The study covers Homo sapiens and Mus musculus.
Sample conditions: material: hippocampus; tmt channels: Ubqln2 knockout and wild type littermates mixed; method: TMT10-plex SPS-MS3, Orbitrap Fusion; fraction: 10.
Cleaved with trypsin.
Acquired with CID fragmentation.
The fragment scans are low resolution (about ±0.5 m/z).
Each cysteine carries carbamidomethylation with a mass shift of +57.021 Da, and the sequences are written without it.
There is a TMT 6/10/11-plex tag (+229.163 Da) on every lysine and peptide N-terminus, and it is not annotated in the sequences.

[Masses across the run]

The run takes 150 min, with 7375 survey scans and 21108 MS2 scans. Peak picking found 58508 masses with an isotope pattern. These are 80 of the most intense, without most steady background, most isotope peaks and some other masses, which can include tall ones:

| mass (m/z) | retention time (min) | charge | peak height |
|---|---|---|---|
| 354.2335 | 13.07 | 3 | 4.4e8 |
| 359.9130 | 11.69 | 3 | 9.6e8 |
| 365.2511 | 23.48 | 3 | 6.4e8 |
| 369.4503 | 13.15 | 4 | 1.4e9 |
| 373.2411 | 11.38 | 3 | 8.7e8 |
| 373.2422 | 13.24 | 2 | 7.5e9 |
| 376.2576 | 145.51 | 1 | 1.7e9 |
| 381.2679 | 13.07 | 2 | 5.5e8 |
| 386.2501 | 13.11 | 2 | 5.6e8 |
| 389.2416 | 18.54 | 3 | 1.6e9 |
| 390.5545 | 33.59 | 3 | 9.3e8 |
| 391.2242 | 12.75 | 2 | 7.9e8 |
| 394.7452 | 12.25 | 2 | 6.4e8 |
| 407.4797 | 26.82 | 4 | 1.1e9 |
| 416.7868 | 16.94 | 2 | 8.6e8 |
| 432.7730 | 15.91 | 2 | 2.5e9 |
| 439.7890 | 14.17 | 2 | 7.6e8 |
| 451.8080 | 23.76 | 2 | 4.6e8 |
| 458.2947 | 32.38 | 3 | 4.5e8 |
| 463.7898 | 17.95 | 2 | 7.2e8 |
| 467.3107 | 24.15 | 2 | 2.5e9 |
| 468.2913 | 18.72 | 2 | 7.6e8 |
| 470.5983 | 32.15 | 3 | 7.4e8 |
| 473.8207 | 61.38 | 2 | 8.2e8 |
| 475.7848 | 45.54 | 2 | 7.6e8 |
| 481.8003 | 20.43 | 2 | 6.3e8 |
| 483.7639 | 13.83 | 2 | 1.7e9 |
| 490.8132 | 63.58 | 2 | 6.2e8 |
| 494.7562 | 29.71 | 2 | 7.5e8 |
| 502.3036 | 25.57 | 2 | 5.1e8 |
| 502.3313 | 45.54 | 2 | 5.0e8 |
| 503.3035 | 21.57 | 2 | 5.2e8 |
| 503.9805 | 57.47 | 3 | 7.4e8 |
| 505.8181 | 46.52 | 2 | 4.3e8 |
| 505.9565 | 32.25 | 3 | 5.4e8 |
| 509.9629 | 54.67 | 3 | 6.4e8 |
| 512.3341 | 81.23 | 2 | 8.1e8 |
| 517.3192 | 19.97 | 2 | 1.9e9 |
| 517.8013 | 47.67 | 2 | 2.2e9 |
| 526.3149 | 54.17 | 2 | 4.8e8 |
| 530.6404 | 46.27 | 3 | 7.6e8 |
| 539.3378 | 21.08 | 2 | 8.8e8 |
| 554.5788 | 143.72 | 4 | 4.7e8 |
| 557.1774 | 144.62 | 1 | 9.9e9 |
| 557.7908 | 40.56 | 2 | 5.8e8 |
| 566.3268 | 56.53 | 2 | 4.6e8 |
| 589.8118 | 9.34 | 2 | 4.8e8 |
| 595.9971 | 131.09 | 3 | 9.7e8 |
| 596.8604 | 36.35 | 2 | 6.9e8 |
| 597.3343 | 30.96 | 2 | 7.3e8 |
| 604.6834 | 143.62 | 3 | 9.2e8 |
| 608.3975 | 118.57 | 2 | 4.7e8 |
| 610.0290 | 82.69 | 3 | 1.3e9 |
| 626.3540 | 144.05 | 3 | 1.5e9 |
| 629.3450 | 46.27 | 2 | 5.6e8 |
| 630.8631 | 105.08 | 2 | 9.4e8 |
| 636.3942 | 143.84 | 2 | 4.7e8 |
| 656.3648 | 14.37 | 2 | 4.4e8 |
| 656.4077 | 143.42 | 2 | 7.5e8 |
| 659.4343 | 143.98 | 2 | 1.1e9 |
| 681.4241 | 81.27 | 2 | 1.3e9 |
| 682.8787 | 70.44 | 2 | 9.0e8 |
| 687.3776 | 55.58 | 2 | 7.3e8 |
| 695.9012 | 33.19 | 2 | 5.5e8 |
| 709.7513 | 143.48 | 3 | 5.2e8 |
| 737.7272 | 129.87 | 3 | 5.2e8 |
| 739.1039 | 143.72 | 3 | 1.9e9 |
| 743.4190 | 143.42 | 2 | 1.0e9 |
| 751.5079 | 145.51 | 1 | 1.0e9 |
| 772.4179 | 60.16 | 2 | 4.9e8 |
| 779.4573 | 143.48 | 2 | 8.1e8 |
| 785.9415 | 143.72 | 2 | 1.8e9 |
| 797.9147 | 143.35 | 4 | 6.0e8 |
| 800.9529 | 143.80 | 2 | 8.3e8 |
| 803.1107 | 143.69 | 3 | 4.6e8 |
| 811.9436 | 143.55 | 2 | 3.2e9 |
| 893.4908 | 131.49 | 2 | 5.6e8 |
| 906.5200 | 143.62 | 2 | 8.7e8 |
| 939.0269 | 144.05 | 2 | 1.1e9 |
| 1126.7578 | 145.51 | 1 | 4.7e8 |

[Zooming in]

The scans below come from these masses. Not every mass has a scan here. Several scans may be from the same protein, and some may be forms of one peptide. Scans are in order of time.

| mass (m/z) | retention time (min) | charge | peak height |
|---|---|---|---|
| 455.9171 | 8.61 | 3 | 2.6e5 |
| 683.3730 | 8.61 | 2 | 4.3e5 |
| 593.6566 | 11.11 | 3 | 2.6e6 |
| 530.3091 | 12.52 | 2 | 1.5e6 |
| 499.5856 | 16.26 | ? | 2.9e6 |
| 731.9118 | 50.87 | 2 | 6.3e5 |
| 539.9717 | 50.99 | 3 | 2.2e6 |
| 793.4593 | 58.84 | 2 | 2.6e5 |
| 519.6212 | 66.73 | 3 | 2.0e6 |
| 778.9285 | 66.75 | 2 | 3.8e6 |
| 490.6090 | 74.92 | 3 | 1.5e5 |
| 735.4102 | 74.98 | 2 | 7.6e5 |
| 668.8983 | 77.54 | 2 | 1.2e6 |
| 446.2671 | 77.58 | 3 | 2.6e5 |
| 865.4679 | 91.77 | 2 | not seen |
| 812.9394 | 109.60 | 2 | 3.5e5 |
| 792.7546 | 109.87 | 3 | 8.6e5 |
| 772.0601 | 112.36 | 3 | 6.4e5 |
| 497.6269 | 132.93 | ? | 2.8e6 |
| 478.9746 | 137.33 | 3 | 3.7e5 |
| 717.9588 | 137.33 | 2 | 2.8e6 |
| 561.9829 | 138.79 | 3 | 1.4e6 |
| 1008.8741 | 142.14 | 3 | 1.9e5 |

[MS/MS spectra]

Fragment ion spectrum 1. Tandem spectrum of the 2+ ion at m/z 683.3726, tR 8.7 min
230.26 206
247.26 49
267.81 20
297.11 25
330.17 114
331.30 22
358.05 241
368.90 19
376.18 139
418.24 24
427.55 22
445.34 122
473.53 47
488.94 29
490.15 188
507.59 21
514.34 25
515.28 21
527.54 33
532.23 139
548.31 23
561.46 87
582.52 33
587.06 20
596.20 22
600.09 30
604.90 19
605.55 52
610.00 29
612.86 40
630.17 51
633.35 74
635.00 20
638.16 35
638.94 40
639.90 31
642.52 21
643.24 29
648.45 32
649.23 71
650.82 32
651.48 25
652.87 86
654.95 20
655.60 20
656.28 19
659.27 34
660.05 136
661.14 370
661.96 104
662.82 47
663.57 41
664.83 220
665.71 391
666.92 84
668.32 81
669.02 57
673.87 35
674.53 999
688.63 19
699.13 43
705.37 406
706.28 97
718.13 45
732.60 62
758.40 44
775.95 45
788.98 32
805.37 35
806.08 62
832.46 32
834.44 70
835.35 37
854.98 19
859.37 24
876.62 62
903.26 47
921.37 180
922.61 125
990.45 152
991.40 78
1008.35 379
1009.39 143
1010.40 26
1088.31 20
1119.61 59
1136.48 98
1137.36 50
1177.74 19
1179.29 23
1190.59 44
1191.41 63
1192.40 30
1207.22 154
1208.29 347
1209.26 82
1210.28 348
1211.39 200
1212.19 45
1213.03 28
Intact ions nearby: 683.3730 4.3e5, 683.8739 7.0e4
First choice: QSSEGSANK
Probability: 0.99
Annotated peaks: a1 330.17 | b1 358.05 | y1 376.18 | b2 445.34 | y2 490.15 | b3 532.23 | y3 561.46 | b4-18 643.24 | b4 661.14 | b4 M+1 661.96 | parent-18^2 674.53 | y5 705.37 | y5 M+1 706.28 | b5 718.13 | b6 805.37 | y6 834.44 | y6 M+1 835.35 | b7-17 859.37 | y7 921.37 | b8 990.45 | y8 1008.35 | y8 M+1 1009.39

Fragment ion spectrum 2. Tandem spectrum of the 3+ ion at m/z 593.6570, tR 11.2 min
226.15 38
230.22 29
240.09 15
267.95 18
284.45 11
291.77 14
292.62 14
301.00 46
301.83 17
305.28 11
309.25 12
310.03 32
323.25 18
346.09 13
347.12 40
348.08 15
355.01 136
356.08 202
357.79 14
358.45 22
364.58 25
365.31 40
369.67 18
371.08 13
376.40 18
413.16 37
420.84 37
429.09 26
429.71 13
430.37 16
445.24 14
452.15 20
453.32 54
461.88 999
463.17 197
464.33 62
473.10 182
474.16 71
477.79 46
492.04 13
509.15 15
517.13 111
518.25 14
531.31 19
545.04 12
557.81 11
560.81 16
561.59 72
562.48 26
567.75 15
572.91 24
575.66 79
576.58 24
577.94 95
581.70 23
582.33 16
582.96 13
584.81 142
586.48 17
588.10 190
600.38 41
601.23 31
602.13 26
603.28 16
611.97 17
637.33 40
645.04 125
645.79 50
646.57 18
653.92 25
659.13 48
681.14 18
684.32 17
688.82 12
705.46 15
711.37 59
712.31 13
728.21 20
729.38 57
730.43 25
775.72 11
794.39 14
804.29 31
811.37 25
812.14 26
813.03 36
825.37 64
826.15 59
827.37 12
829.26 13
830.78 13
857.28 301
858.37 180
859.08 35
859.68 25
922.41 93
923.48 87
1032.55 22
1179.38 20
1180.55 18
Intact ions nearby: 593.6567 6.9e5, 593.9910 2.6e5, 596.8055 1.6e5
First choice: GADQQQPPQHSK
Probability: 0.99
Annotated peaks: y4^2 364.58 | y5^2 413.16 | b6^2 429.09 | y6^2 461.88 | y2 463.17 | y2 M+1 464.33 | b3 473.10 | b3 M+1 474.16 | b7^2 477.79 | b8-18^2 or y7-17^2 517.13 | y3 600.38 | y9^2 653.92 | b5 729.38 | b5 M+1 730.43 | y5 825.37 | b6 857.28 | b6 M+1 858.37 | y6 922.41

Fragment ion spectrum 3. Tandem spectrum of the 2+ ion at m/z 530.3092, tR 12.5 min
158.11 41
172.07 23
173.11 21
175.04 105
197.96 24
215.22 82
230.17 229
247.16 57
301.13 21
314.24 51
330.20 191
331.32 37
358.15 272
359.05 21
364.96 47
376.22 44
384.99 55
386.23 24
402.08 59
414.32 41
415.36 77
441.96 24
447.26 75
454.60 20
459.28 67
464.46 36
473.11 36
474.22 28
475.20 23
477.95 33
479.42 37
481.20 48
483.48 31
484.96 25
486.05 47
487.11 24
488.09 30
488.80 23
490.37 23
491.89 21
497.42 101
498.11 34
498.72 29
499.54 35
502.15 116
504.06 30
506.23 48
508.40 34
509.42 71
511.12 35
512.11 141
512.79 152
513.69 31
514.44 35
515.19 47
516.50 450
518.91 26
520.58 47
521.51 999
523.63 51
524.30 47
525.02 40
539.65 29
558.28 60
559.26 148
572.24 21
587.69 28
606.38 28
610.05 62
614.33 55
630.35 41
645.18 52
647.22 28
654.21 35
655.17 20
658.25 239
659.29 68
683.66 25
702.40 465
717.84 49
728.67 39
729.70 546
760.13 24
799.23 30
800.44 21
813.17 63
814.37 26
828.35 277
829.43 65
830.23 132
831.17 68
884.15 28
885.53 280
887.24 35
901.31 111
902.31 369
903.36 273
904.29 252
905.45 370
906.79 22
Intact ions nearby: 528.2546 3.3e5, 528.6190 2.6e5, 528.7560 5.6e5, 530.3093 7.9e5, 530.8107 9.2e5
First choice: QGSGVAVGR
Probability: 0.99
Annotated peaks: y1 175.04 | a1 330.20 | b1 358.15 | b1 M+1 359.05 | b3 502.15 | parent-18^2 521.51 | y6 558.28 | b4 559.26 | b5 658.25 | b5 M+1 659.29 | y8 702.40 | b7 828.35 | b7 M+1 829.43 | b8 885.53

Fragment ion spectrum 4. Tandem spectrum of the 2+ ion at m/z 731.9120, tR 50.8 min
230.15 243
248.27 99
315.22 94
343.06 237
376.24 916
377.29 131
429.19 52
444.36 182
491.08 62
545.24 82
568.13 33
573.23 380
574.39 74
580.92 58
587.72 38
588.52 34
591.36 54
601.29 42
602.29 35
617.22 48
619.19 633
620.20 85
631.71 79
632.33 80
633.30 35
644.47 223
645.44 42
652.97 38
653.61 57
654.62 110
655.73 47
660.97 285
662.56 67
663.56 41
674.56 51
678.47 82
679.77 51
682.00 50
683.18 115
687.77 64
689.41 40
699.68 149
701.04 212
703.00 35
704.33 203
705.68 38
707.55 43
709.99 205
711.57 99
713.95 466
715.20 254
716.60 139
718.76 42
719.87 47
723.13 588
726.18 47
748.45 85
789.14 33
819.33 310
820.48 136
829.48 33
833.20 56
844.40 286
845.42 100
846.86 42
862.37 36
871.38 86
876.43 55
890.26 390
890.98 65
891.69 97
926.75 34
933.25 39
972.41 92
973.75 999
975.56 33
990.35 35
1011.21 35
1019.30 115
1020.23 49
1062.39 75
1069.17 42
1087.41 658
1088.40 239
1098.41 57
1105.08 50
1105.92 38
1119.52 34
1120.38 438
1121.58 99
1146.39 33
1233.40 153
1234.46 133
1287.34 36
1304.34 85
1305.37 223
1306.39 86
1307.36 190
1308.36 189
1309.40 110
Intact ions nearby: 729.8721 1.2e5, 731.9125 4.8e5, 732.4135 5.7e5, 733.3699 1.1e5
First choice: LTEAAEQN[+0.9840]K
Probability: 0.98
Annotated peaks: a1 315.22 | b1 343.06 | y1 376.24 | y1 M+1 377.29 | b2 444.36 | y2 491.08 | a3 545.24 | b3 573.23 | b3 M+1 574.39 | y3-18 601.29 | y3 619.19 | y3 M+1 620.20 | b5 715.20 | parent-18^2 723.13 | y4 748.45 | y5 819.33 | y5 M+1 820.48 | b6 844.40 | b6 M+1 845.42 | y6 890.26 | b7 972.41 | y7 1019.30 | y7 M+1 1020.23 | b8 1087.41 | b8 M+1 1088.40 | y8 1120.38 | y8 M+1 1121.58

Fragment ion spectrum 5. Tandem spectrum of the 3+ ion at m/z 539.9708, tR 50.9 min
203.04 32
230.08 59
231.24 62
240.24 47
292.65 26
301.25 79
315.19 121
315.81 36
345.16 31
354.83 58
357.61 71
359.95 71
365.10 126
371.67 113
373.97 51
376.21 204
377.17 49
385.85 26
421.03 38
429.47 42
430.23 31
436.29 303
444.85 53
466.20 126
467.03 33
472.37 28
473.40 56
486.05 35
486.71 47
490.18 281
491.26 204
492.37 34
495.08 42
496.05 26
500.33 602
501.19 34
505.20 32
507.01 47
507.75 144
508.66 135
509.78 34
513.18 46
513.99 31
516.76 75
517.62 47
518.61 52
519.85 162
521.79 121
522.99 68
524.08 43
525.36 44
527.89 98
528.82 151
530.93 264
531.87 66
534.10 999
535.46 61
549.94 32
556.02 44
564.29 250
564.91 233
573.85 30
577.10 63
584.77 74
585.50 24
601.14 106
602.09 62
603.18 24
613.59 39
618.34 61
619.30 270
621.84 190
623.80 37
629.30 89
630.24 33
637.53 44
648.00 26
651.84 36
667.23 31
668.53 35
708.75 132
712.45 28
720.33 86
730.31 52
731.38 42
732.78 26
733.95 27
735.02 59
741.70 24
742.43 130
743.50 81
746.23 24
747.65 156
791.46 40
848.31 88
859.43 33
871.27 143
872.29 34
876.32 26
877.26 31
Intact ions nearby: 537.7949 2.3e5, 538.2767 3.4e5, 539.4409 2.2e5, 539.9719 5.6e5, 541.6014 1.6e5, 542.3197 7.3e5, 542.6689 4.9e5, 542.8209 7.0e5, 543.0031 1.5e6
First choice: VHYLEQQN[+0.9840]K
Probability: 0.60
Competing matches: VHYLEQQ[+0.9840]NK 0.40
The peaks do not settle the modification site.
Annotated peaks (first sequence): b3^2 315.19 | b4^2 371.67 | y1 376.21 | y1 M+1 377.17 | b5^2 436.29 | b2 466.20 | b2 M+1 467.03 | y2 491.26 | y2 M+1 492.37 | b6^2 500.33 | parent-18^3 534.10 | b7^2 564.29 | y3 619.30 | b8^2 621.84 | b3 629.30 | b3 M+1 630.24 | b4 742.43 | b4 M+1 743.50 | y5 876.32

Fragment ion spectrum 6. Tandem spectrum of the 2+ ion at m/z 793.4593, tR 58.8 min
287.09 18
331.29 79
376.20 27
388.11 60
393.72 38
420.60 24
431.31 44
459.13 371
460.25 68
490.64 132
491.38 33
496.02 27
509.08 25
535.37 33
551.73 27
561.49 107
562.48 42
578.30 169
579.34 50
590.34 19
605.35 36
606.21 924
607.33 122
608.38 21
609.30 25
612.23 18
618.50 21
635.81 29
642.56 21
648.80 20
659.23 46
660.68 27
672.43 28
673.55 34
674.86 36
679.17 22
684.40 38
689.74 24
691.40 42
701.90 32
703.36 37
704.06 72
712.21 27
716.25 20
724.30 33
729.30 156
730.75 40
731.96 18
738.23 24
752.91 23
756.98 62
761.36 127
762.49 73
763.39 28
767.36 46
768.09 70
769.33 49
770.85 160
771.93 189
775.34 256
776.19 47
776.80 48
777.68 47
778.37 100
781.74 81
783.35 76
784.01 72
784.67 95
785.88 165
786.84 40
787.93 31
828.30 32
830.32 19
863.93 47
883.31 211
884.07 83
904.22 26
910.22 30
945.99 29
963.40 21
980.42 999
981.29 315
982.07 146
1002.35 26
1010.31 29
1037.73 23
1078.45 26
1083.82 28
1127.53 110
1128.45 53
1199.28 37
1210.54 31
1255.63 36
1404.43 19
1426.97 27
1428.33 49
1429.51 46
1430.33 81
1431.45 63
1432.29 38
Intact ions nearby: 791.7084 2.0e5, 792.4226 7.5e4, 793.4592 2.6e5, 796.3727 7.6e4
First choice: TGAFPPPQGQK
Probability: 0.99
Annotated peaks: y1 376.20 | b2 388.11 | b3 459.13 | b3 M+1 460.25 | y7^2 490.64 | a4 578.30 | b4 606.21 | b4 M+1 607.33 | b5 703.36 | parent-18^2 784.67 | y6 883.31 | y7-17 963.40 | y7 980.42 | y7 M+1 981.29 | y8 1127.53 | y8 M+1 1128.45 | b10 1210.54 | y10 1255.63

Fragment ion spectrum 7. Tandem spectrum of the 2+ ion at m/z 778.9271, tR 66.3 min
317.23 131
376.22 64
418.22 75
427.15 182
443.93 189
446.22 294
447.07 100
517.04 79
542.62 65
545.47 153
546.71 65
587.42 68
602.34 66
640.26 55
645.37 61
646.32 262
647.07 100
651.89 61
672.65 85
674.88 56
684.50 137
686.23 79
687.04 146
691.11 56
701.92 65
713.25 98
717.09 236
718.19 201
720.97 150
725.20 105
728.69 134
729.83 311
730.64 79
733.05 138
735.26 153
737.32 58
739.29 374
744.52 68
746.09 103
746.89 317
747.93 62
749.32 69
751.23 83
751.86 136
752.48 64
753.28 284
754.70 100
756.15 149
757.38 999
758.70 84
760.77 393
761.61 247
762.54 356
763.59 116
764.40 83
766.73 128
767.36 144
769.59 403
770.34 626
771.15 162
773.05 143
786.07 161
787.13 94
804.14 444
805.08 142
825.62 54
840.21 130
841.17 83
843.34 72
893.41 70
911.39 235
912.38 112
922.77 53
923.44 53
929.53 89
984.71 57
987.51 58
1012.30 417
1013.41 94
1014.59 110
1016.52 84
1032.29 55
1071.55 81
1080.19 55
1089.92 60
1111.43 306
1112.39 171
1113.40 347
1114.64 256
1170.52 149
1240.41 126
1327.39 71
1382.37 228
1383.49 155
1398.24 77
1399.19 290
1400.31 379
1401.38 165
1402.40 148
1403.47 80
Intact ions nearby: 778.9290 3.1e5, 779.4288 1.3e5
First choice: SEVTASPLVGPDR
Probability: 0.99
Annotated peaks: b1 317.23 | a2 418.22 | y4 443.93 | b2 446.22 | b2 M+1 447.07 | a3 517.04 | b4 646.32 | b5 717.09 | y7-18 735.26 | y7 753.28 | parent-18^2 769.59 | b6-18 786.07 | b6-18 M+1 787.13 | b6 804.14 | b6 M+1 805.08 | y8 840.21 | y8 M+1 841.17 | y9-18 893.41 | y9 911.39 | y9 M+1 912.38 | y10 1012.30 | y10 M+1 1013.41 | y11 1111.43 | y11 M+1 1112.39 | b9 1113.40 | b10 1170.52 | y12 1240.41 | b12 1382.37 | b12 M+1 1383.49

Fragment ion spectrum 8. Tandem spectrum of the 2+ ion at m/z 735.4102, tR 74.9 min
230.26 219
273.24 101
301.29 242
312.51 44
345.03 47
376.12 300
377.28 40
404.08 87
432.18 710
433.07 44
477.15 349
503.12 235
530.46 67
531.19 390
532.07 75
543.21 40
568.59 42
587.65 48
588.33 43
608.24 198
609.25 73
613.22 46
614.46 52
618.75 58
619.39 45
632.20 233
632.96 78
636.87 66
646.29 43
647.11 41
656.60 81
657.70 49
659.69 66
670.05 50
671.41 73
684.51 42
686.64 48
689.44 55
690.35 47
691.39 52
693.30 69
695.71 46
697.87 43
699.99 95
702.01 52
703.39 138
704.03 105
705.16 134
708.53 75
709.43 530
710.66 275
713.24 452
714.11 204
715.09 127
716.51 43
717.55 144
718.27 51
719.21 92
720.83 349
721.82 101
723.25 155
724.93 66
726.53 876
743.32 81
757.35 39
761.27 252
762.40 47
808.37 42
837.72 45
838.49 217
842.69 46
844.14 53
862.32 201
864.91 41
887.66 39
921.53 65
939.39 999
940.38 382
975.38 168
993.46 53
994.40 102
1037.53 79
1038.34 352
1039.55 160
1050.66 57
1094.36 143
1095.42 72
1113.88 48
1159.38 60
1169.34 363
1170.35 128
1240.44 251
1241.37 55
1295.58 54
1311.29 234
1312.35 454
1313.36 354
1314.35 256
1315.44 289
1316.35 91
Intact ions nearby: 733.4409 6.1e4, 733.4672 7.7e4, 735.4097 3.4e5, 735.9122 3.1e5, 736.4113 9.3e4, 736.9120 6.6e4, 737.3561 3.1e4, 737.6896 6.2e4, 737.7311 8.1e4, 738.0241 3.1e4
First choice: AMVTETMTK
Probability: 0.99
Annotated peaks: y1 376.12 | y1 M+1 377.28 | a2 404.08 | b2 432.18 | b2 M+1 433.07 | y2 477.15 | a3 503.12 | b3 531.19 | b3 M+1 532.07 | y3 608.24 | y3 M+1 609.25 | b4 632.20 | y4 709.43 | parent-18^2 726.53 | b5-18 743.32 | b5 761.27 | b5 M+1 762.40 | b6 862.32 | y6 939.39 | y6 M+1 940.38 | b7-18 975.38 | b7 993.46 | y7 1038.34 | b8 1094.36 | b8 M+1 1095.42 | y8 1169.34 | y8 M+1 1170.35

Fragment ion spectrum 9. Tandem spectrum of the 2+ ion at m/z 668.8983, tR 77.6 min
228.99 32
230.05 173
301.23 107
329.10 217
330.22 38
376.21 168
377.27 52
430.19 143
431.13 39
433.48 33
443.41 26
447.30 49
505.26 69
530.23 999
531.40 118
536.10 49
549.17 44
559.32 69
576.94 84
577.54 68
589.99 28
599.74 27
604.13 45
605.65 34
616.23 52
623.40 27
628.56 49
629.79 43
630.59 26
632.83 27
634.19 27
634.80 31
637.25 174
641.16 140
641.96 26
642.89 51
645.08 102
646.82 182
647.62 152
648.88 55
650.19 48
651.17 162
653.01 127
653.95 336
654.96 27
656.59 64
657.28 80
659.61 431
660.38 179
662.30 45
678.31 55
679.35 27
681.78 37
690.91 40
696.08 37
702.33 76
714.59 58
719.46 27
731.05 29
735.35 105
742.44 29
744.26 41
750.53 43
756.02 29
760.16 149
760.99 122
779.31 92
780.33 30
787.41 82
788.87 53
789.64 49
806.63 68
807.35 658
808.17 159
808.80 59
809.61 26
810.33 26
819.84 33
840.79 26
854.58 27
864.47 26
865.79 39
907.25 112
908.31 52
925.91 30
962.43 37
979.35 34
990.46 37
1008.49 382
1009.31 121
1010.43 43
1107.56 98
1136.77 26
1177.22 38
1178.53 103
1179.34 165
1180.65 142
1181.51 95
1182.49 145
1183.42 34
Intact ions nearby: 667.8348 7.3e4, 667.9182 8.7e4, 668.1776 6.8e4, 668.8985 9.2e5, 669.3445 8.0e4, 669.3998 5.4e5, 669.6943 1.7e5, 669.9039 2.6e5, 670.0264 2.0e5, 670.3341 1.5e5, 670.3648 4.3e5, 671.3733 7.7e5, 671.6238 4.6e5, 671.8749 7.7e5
First choice: VTFTEPGK
Probability: 0.99
Annotated peaks: a1 301.23 | b1 329.10 | y1 376.21 | y1 M+1 377.27 | b2 430.19 | b2 M+1 431.13 | y3 530.23 | y3 M+1 531.40 | a3 549.17 | b3-18 559.32 | parent-18^2 659.61 | b4 678.31 | b4 M+1 679.35 | b5 807.35 | b5 M+1 808.17 | y7-18 990.46 | y7 1008.49 | y7 M+1 1009.31

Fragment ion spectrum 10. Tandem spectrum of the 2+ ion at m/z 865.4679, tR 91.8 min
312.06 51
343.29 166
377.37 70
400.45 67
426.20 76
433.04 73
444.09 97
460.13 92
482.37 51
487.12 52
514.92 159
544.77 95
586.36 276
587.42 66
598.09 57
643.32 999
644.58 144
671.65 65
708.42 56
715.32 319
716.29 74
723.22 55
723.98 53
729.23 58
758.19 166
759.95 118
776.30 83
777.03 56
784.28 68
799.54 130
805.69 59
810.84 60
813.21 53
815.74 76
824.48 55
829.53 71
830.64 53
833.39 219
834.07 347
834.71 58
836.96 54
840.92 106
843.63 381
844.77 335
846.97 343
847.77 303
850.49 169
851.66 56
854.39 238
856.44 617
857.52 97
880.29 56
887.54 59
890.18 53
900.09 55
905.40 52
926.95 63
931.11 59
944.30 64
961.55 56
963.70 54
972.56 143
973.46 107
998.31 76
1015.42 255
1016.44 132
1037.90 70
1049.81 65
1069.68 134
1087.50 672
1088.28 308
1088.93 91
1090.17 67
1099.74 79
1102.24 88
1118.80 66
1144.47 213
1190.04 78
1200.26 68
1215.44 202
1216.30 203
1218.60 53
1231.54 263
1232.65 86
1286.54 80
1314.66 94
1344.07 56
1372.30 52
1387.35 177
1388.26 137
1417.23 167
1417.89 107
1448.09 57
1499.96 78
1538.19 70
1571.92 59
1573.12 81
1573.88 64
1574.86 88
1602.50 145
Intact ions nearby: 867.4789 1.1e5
First choice: LTAAEGAEDLNIQR
Probability: 0.99
Annotated peaks: b1 343.29 | b2-18 426.20 | b2 444.09 | a3 487.12 | b4 586.36 | b4 M+1 587.42 | y5 643.32 | b5 715.32 | b5 M+1 716.29 | y6 758.19 | b7 843.63 | parent-18^2 856.44 | y7 887.54 | b8 972.56 | b8 M+1 973.46 | y9-17 998.31 | y9 1015.42 | y9 M+1 1016.44 | b9 1087.50 | y10 1144.47 | y11 1215.44 | b11 1314.66 | y13 1387.35 | y13 M+1 1388.26

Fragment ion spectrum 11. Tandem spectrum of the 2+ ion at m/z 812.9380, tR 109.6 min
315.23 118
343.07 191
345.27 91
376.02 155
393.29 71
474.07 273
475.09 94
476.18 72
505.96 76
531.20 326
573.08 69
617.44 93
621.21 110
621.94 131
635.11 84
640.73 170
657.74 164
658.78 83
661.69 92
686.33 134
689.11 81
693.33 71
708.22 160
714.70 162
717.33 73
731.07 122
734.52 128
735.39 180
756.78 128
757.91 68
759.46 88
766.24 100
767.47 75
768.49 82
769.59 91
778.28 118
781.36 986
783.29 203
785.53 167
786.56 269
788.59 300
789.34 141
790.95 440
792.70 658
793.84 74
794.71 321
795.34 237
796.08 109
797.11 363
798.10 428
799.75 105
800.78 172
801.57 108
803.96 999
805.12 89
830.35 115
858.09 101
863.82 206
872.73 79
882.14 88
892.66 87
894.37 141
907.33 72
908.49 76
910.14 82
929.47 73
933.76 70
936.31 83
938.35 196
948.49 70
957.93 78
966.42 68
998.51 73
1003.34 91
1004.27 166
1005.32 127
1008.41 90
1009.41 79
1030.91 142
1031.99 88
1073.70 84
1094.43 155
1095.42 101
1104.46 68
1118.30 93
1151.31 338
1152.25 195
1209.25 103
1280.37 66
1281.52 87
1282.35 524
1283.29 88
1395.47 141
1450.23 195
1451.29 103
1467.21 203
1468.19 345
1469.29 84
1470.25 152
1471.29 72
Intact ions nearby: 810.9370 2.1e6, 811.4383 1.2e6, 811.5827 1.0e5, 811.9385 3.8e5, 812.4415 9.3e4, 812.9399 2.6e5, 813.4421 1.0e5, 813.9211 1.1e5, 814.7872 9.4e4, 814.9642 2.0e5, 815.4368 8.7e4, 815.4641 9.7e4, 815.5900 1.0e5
First choice: LMFSSVNSNLQR
Probability: 0.99
Annotated peaks: b1 343.07 | b2 474.07 | b2 M+1 475.09 | b3 621.21 | b4 708.22 | y6 731.07 | b5 795.34 | parent-18^2 803.96 | y7 830.35 | b6 894.37 | y9 1004.27 | y9 M+1 1005.32 | b7 1008.41 | y10 1151.31 | y10 M+1 1152.25 | b9 1209.25 | y11 1282.35 | y11 M+1 1283.29

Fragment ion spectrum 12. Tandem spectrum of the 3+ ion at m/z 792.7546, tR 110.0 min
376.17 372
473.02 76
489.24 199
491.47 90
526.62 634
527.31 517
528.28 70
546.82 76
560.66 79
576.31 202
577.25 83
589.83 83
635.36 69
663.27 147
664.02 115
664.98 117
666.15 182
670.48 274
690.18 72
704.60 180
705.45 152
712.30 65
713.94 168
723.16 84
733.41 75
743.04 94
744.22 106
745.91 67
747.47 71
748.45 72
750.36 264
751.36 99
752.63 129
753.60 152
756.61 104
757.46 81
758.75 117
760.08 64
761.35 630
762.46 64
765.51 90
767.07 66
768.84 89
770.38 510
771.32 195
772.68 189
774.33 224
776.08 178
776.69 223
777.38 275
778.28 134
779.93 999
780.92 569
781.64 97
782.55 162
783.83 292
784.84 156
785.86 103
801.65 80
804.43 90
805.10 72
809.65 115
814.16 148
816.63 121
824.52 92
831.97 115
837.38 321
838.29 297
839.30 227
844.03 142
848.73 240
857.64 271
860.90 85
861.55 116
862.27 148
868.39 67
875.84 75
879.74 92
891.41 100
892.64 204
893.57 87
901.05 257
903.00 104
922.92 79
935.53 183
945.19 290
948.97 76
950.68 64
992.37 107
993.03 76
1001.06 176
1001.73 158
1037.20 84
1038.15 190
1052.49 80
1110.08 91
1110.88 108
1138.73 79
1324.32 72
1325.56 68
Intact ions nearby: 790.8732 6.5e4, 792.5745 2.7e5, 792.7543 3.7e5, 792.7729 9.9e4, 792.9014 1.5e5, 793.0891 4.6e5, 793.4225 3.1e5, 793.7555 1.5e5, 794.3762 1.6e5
First choice: RTESAYDWTSLSSSSIK
Probability: 0.99
Annotated peaks: y1 376.17 | y2 489.24 | b7^2 526.62 | y3 576.31 | y3 M+1 577.25 | y4 or y10^2 663.27 | b9^2 670.48 | b10^2 713.94 | y5-17 733.41 | y5 750.36 | y5 M+1 751.36 | b11-18^2 761.35 | b11^2 770.38 | b5 774.33 | y6 837.38 | b14^2 901.05 | b15-18^2 935.53 | b16^2 1001.06 | b7 1052.49

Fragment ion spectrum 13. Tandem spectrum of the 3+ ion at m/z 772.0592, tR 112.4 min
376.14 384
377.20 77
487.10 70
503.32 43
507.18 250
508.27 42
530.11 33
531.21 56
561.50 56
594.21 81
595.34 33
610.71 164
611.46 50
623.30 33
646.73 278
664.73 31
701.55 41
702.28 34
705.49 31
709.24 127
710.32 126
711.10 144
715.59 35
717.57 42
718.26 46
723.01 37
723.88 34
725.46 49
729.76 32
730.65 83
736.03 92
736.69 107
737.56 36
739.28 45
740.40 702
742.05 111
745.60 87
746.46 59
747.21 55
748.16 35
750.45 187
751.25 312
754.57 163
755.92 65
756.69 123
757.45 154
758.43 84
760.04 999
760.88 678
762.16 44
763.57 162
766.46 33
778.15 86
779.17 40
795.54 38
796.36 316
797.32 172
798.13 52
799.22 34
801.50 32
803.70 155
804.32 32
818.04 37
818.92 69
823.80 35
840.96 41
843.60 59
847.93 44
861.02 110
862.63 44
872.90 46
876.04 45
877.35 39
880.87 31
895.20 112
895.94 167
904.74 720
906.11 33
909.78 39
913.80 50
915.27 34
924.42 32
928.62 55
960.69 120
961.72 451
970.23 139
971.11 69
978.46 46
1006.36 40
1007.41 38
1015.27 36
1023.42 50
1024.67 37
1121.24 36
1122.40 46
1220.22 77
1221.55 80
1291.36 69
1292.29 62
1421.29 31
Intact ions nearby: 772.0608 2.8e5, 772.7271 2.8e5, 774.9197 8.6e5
First choice: EELQNYDVAQVSDSMK
Probability: 0.99
Annotated peaks: y1 376.14 | y1 M+1 377.20 | y2 507.18 | y2 M+1 508.27 | y3 594.21 | y3 M+1 595.34 | b8^2 610.71 | y4 709.24 | y11^2 736.69 | b11-18^2 751.25 | b11^2 760.04 | y5 796.36 | y5 M+1 797.32 | b12^2 803.70 | b13^2 861.02 | y6-18 877.35 | b14^2 904.74 | y14^2 913.80 | y7 1023.42

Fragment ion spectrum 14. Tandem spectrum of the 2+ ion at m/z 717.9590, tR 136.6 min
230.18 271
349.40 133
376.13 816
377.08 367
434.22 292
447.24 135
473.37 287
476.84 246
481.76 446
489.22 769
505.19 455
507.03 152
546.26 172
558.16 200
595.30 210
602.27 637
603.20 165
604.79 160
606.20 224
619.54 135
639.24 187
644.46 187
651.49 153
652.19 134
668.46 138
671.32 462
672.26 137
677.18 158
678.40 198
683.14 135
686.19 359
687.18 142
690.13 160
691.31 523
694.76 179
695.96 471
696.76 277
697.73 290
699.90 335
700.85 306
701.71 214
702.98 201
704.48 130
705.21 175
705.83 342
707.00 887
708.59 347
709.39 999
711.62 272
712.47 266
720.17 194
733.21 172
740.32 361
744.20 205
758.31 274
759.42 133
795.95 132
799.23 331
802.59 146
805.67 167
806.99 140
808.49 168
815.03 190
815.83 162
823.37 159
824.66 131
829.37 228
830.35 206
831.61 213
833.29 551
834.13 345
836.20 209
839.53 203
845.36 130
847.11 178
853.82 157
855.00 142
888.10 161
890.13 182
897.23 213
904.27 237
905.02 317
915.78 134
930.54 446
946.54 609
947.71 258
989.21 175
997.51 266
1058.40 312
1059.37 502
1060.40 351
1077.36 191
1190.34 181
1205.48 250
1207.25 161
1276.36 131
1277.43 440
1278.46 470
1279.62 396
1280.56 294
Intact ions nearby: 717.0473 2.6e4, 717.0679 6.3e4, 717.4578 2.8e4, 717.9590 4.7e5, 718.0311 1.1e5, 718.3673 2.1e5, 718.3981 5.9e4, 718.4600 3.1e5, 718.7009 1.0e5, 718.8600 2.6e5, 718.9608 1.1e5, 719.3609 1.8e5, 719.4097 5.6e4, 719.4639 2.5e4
First choice: FGATNIILK
Probability: 0.99
Annotated peaks: y1 376.13 | b2 434.22 | y2 489.22 | b3 505.19 | y3 602.27 | y3 M+1 603.20 | b4 606.20 | parent-18^2 708.59 | b5 720.17 | y5 829.37 | b6 833.29 | b6 M+1 834.13 | y6 930.54 | b7 946.54 | b7 M+1 947.71 | y8 1058.40 | b8 1059.37 | b8 M+1 1060.40

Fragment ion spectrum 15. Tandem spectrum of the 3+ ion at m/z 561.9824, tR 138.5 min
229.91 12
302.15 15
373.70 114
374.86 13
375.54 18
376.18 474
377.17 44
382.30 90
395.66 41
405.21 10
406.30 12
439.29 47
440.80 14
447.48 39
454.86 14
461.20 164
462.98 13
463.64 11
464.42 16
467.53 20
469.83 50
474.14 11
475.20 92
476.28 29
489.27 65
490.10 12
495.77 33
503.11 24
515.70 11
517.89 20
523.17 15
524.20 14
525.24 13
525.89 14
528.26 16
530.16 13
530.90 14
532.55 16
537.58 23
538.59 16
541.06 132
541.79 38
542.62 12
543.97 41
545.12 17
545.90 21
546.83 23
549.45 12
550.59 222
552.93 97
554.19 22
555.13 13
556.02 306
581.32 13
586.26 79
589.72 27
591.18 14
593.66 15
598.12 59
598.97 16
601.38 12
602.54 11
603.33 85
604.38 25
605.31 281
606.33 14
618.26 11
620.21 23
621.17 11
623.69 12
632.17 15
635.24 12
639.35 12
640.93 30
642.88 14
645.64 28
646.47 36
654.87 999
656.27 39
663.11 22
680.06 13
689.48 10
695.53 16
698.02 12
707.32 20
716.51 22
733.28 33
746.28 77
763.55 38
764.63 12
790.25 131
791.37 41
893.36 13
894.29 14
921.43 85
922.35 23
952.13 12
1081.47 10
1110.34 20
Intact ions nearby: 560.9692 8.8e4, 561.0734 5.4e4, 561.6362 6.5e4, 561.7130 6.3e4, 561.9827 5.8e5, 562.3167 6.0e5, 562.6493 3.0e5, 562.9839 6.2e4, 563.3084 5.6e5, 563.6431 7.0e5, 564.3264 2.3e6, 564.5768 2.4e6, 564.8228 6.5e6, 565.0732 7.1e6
First choice: YLNLGMCNLK
Probability: 0.60
Competing matches: YLNLGMCNIK 0.40
Mass alone cannot separate the I and L versions.
Annotated peaks (first sequence): y1 376.18 | y1 M+1 377.17 | y4^2 382.30 | b5^2 395.66 | b6^2 461.20 | y2 489.27 | y2 M+1 490.10 | b7^2 541.06 | parent-18^3 556.02 | y3-17 586.26 | y3 603.33 | y3 M+1 604.38 | b3 620.21 | b3 M+1 621.17 | b9^2 654.87 | b4 733.28 | y4-17 746.28 | b5 790.25 | b5 M+1 791.37 | b6 921.43 | b6 M+1 922.35

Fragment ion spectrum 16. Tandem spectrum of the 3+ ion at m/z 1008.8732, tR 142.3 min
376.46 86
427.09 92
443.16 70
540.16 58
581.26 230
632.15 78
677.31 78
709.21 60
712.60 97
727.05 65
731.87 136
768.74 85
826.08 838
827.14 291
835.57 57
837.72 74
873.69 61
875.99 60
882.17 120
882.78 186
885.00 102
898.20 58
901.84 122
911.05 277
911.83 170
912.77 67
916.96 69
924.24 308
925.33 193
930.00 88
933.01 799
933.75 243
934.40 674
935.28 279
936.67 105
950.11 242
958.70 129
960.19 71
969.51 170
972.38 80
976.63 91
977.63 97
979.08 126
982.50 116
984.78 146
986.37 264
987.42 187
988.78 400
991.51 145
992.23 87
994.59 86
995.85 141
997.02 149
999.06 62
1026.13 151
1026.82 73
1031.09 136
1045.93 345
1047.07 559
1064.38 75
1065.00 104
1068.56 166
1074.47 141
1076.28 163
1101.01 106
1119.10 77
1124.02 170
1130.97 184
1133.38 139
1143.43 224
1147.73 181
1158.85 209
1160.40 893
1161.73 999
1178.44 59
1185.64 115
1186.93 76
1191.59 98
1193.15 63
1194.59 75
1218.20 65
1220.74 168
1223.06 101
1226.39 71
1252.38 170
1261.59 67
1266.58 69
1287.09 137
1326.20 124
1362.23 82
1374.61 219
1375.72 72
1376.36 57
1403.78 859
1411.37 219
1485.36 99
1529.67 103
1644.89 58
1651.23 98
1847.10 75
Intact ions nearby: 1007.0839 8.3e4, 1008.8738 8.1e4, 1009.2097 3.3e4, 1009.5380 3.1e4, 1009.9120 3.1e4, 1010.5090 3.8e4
First choice: RVSGGSGSSSSPFLDLTPEPGAAVYK
Probability: 0.90
Annotated peaks: y4 709.21 | b14^2 768.74 | b15^2 826.08 | b16^2 882.78 | y15^2 924.24 | b17^2 933.01 | y7 934.40 | y7 M+1 935.28 | b18-18^2 972.38 | b9-18 986.37 | b19^2 1045.93 | b10-17 1074.47 | y9-17 1143.43 | b22^2 1158.85 | y9 1160.40 | b11 1178.44 | y23-18^2 1218.20 | y10 1261.59 | y11 1374.61 | y11 M+1 1375.72

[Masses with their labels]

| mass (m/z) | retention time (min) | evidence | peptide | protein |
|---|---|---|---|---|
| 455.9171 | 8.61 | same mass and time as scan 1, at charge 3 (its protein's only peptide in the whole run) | QSSEGSANK | Errfi1 (rests on one peptide) |
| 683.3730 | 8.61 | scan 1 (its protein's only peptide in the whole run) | QSSEGSANK | Errfi1 (rests on one peptide) |
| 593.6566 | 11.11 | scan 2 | GADQQQPPQHSK | Rc3h1 |
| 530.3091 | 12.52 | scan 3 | QGSGVAVGR | Psd |
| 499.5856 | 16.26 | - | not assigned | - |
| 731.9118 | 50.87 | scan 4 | LTEAAEQN[+0.9840]K | Nefm |
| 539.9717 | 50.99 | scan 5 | VHYLEQQN[+0.9840]K (site uncertain) | Nefm |
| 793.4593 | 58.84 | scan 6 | TGAFPPPQGQK | Lpgat1 |
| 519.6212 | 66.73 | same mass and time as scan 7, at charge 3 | SEVTASPLVGPDR | Mark1 |
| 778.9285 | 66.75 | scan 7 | SEVTASPLVGPDR | Mark1 |
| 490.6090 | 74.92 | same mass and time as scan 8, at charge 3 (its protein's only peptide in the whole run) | AMVTETMTK | Bicd1 (rests on one peptide) |
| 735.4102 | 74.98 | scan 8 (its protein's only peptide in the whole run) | AMVTETMTK | Bicd1 (rests on one peptide) |
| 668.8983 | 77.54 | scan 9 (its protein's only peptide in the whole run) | VTFTEPGK | Envelope protein (Q3U4K5) (rests on one peptide) |
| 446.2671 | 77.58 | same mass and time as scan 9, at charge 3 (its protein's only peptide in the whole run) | VTFTEPGK | Envelope protein (Q3U4K5) (rests on one peptide) |
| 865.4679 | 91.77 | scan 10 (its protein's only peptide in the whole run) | LTAAEGAEDLNIQR | Sema6b (rests on one peptide) |
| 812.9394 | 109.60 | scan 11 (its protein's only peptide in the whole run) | LMFSSVNSNLQR | Marchf5 (rests on one peptide) |
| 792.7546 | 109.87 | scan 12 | RTESAYDWTSLSSSSIK | Raph1 |
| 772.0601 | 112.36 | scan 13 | EELQNYDVAQVSDSMK | Ecd |
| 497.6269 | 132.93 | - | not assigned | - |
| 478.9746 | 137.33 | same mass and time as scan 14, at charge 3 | FGATNIILK | Lpgat1 |
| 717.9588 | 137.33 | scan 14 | FGATNIILK | Lpgat1 |
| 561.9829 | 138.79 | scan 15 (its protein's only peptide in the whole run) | YLNLGMCNLK (I or L uncertain) | Lrrc4b (or a close relative) (rests on one peptide) |
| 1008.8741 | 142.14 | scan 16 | RVSGGSGSSSSPFLDLTPEPGAAVYK | Psd |

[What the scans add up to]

- Scans 3 and 16: 2 peptides of PH and SEC7 domain-containing protein 1 (Psd, Q5DTT2). These scans cover residues 270-278 and 734-759 of its 1024 residues.
- Scans 4 and 5: 2 peptides of Neurofilament medium polypeptide (Nefm, P08553). These scans cover residues 117-125 and 297-305 of its 848 residues.
- Scans 6 and 14: 2 peptides of Acyl-CoA:lysophosphatidylglycerol acyltransferase 1 (Lpgat1, Q91YX5). These scans cover residues 215-223 and 320-330 of its 370 residues.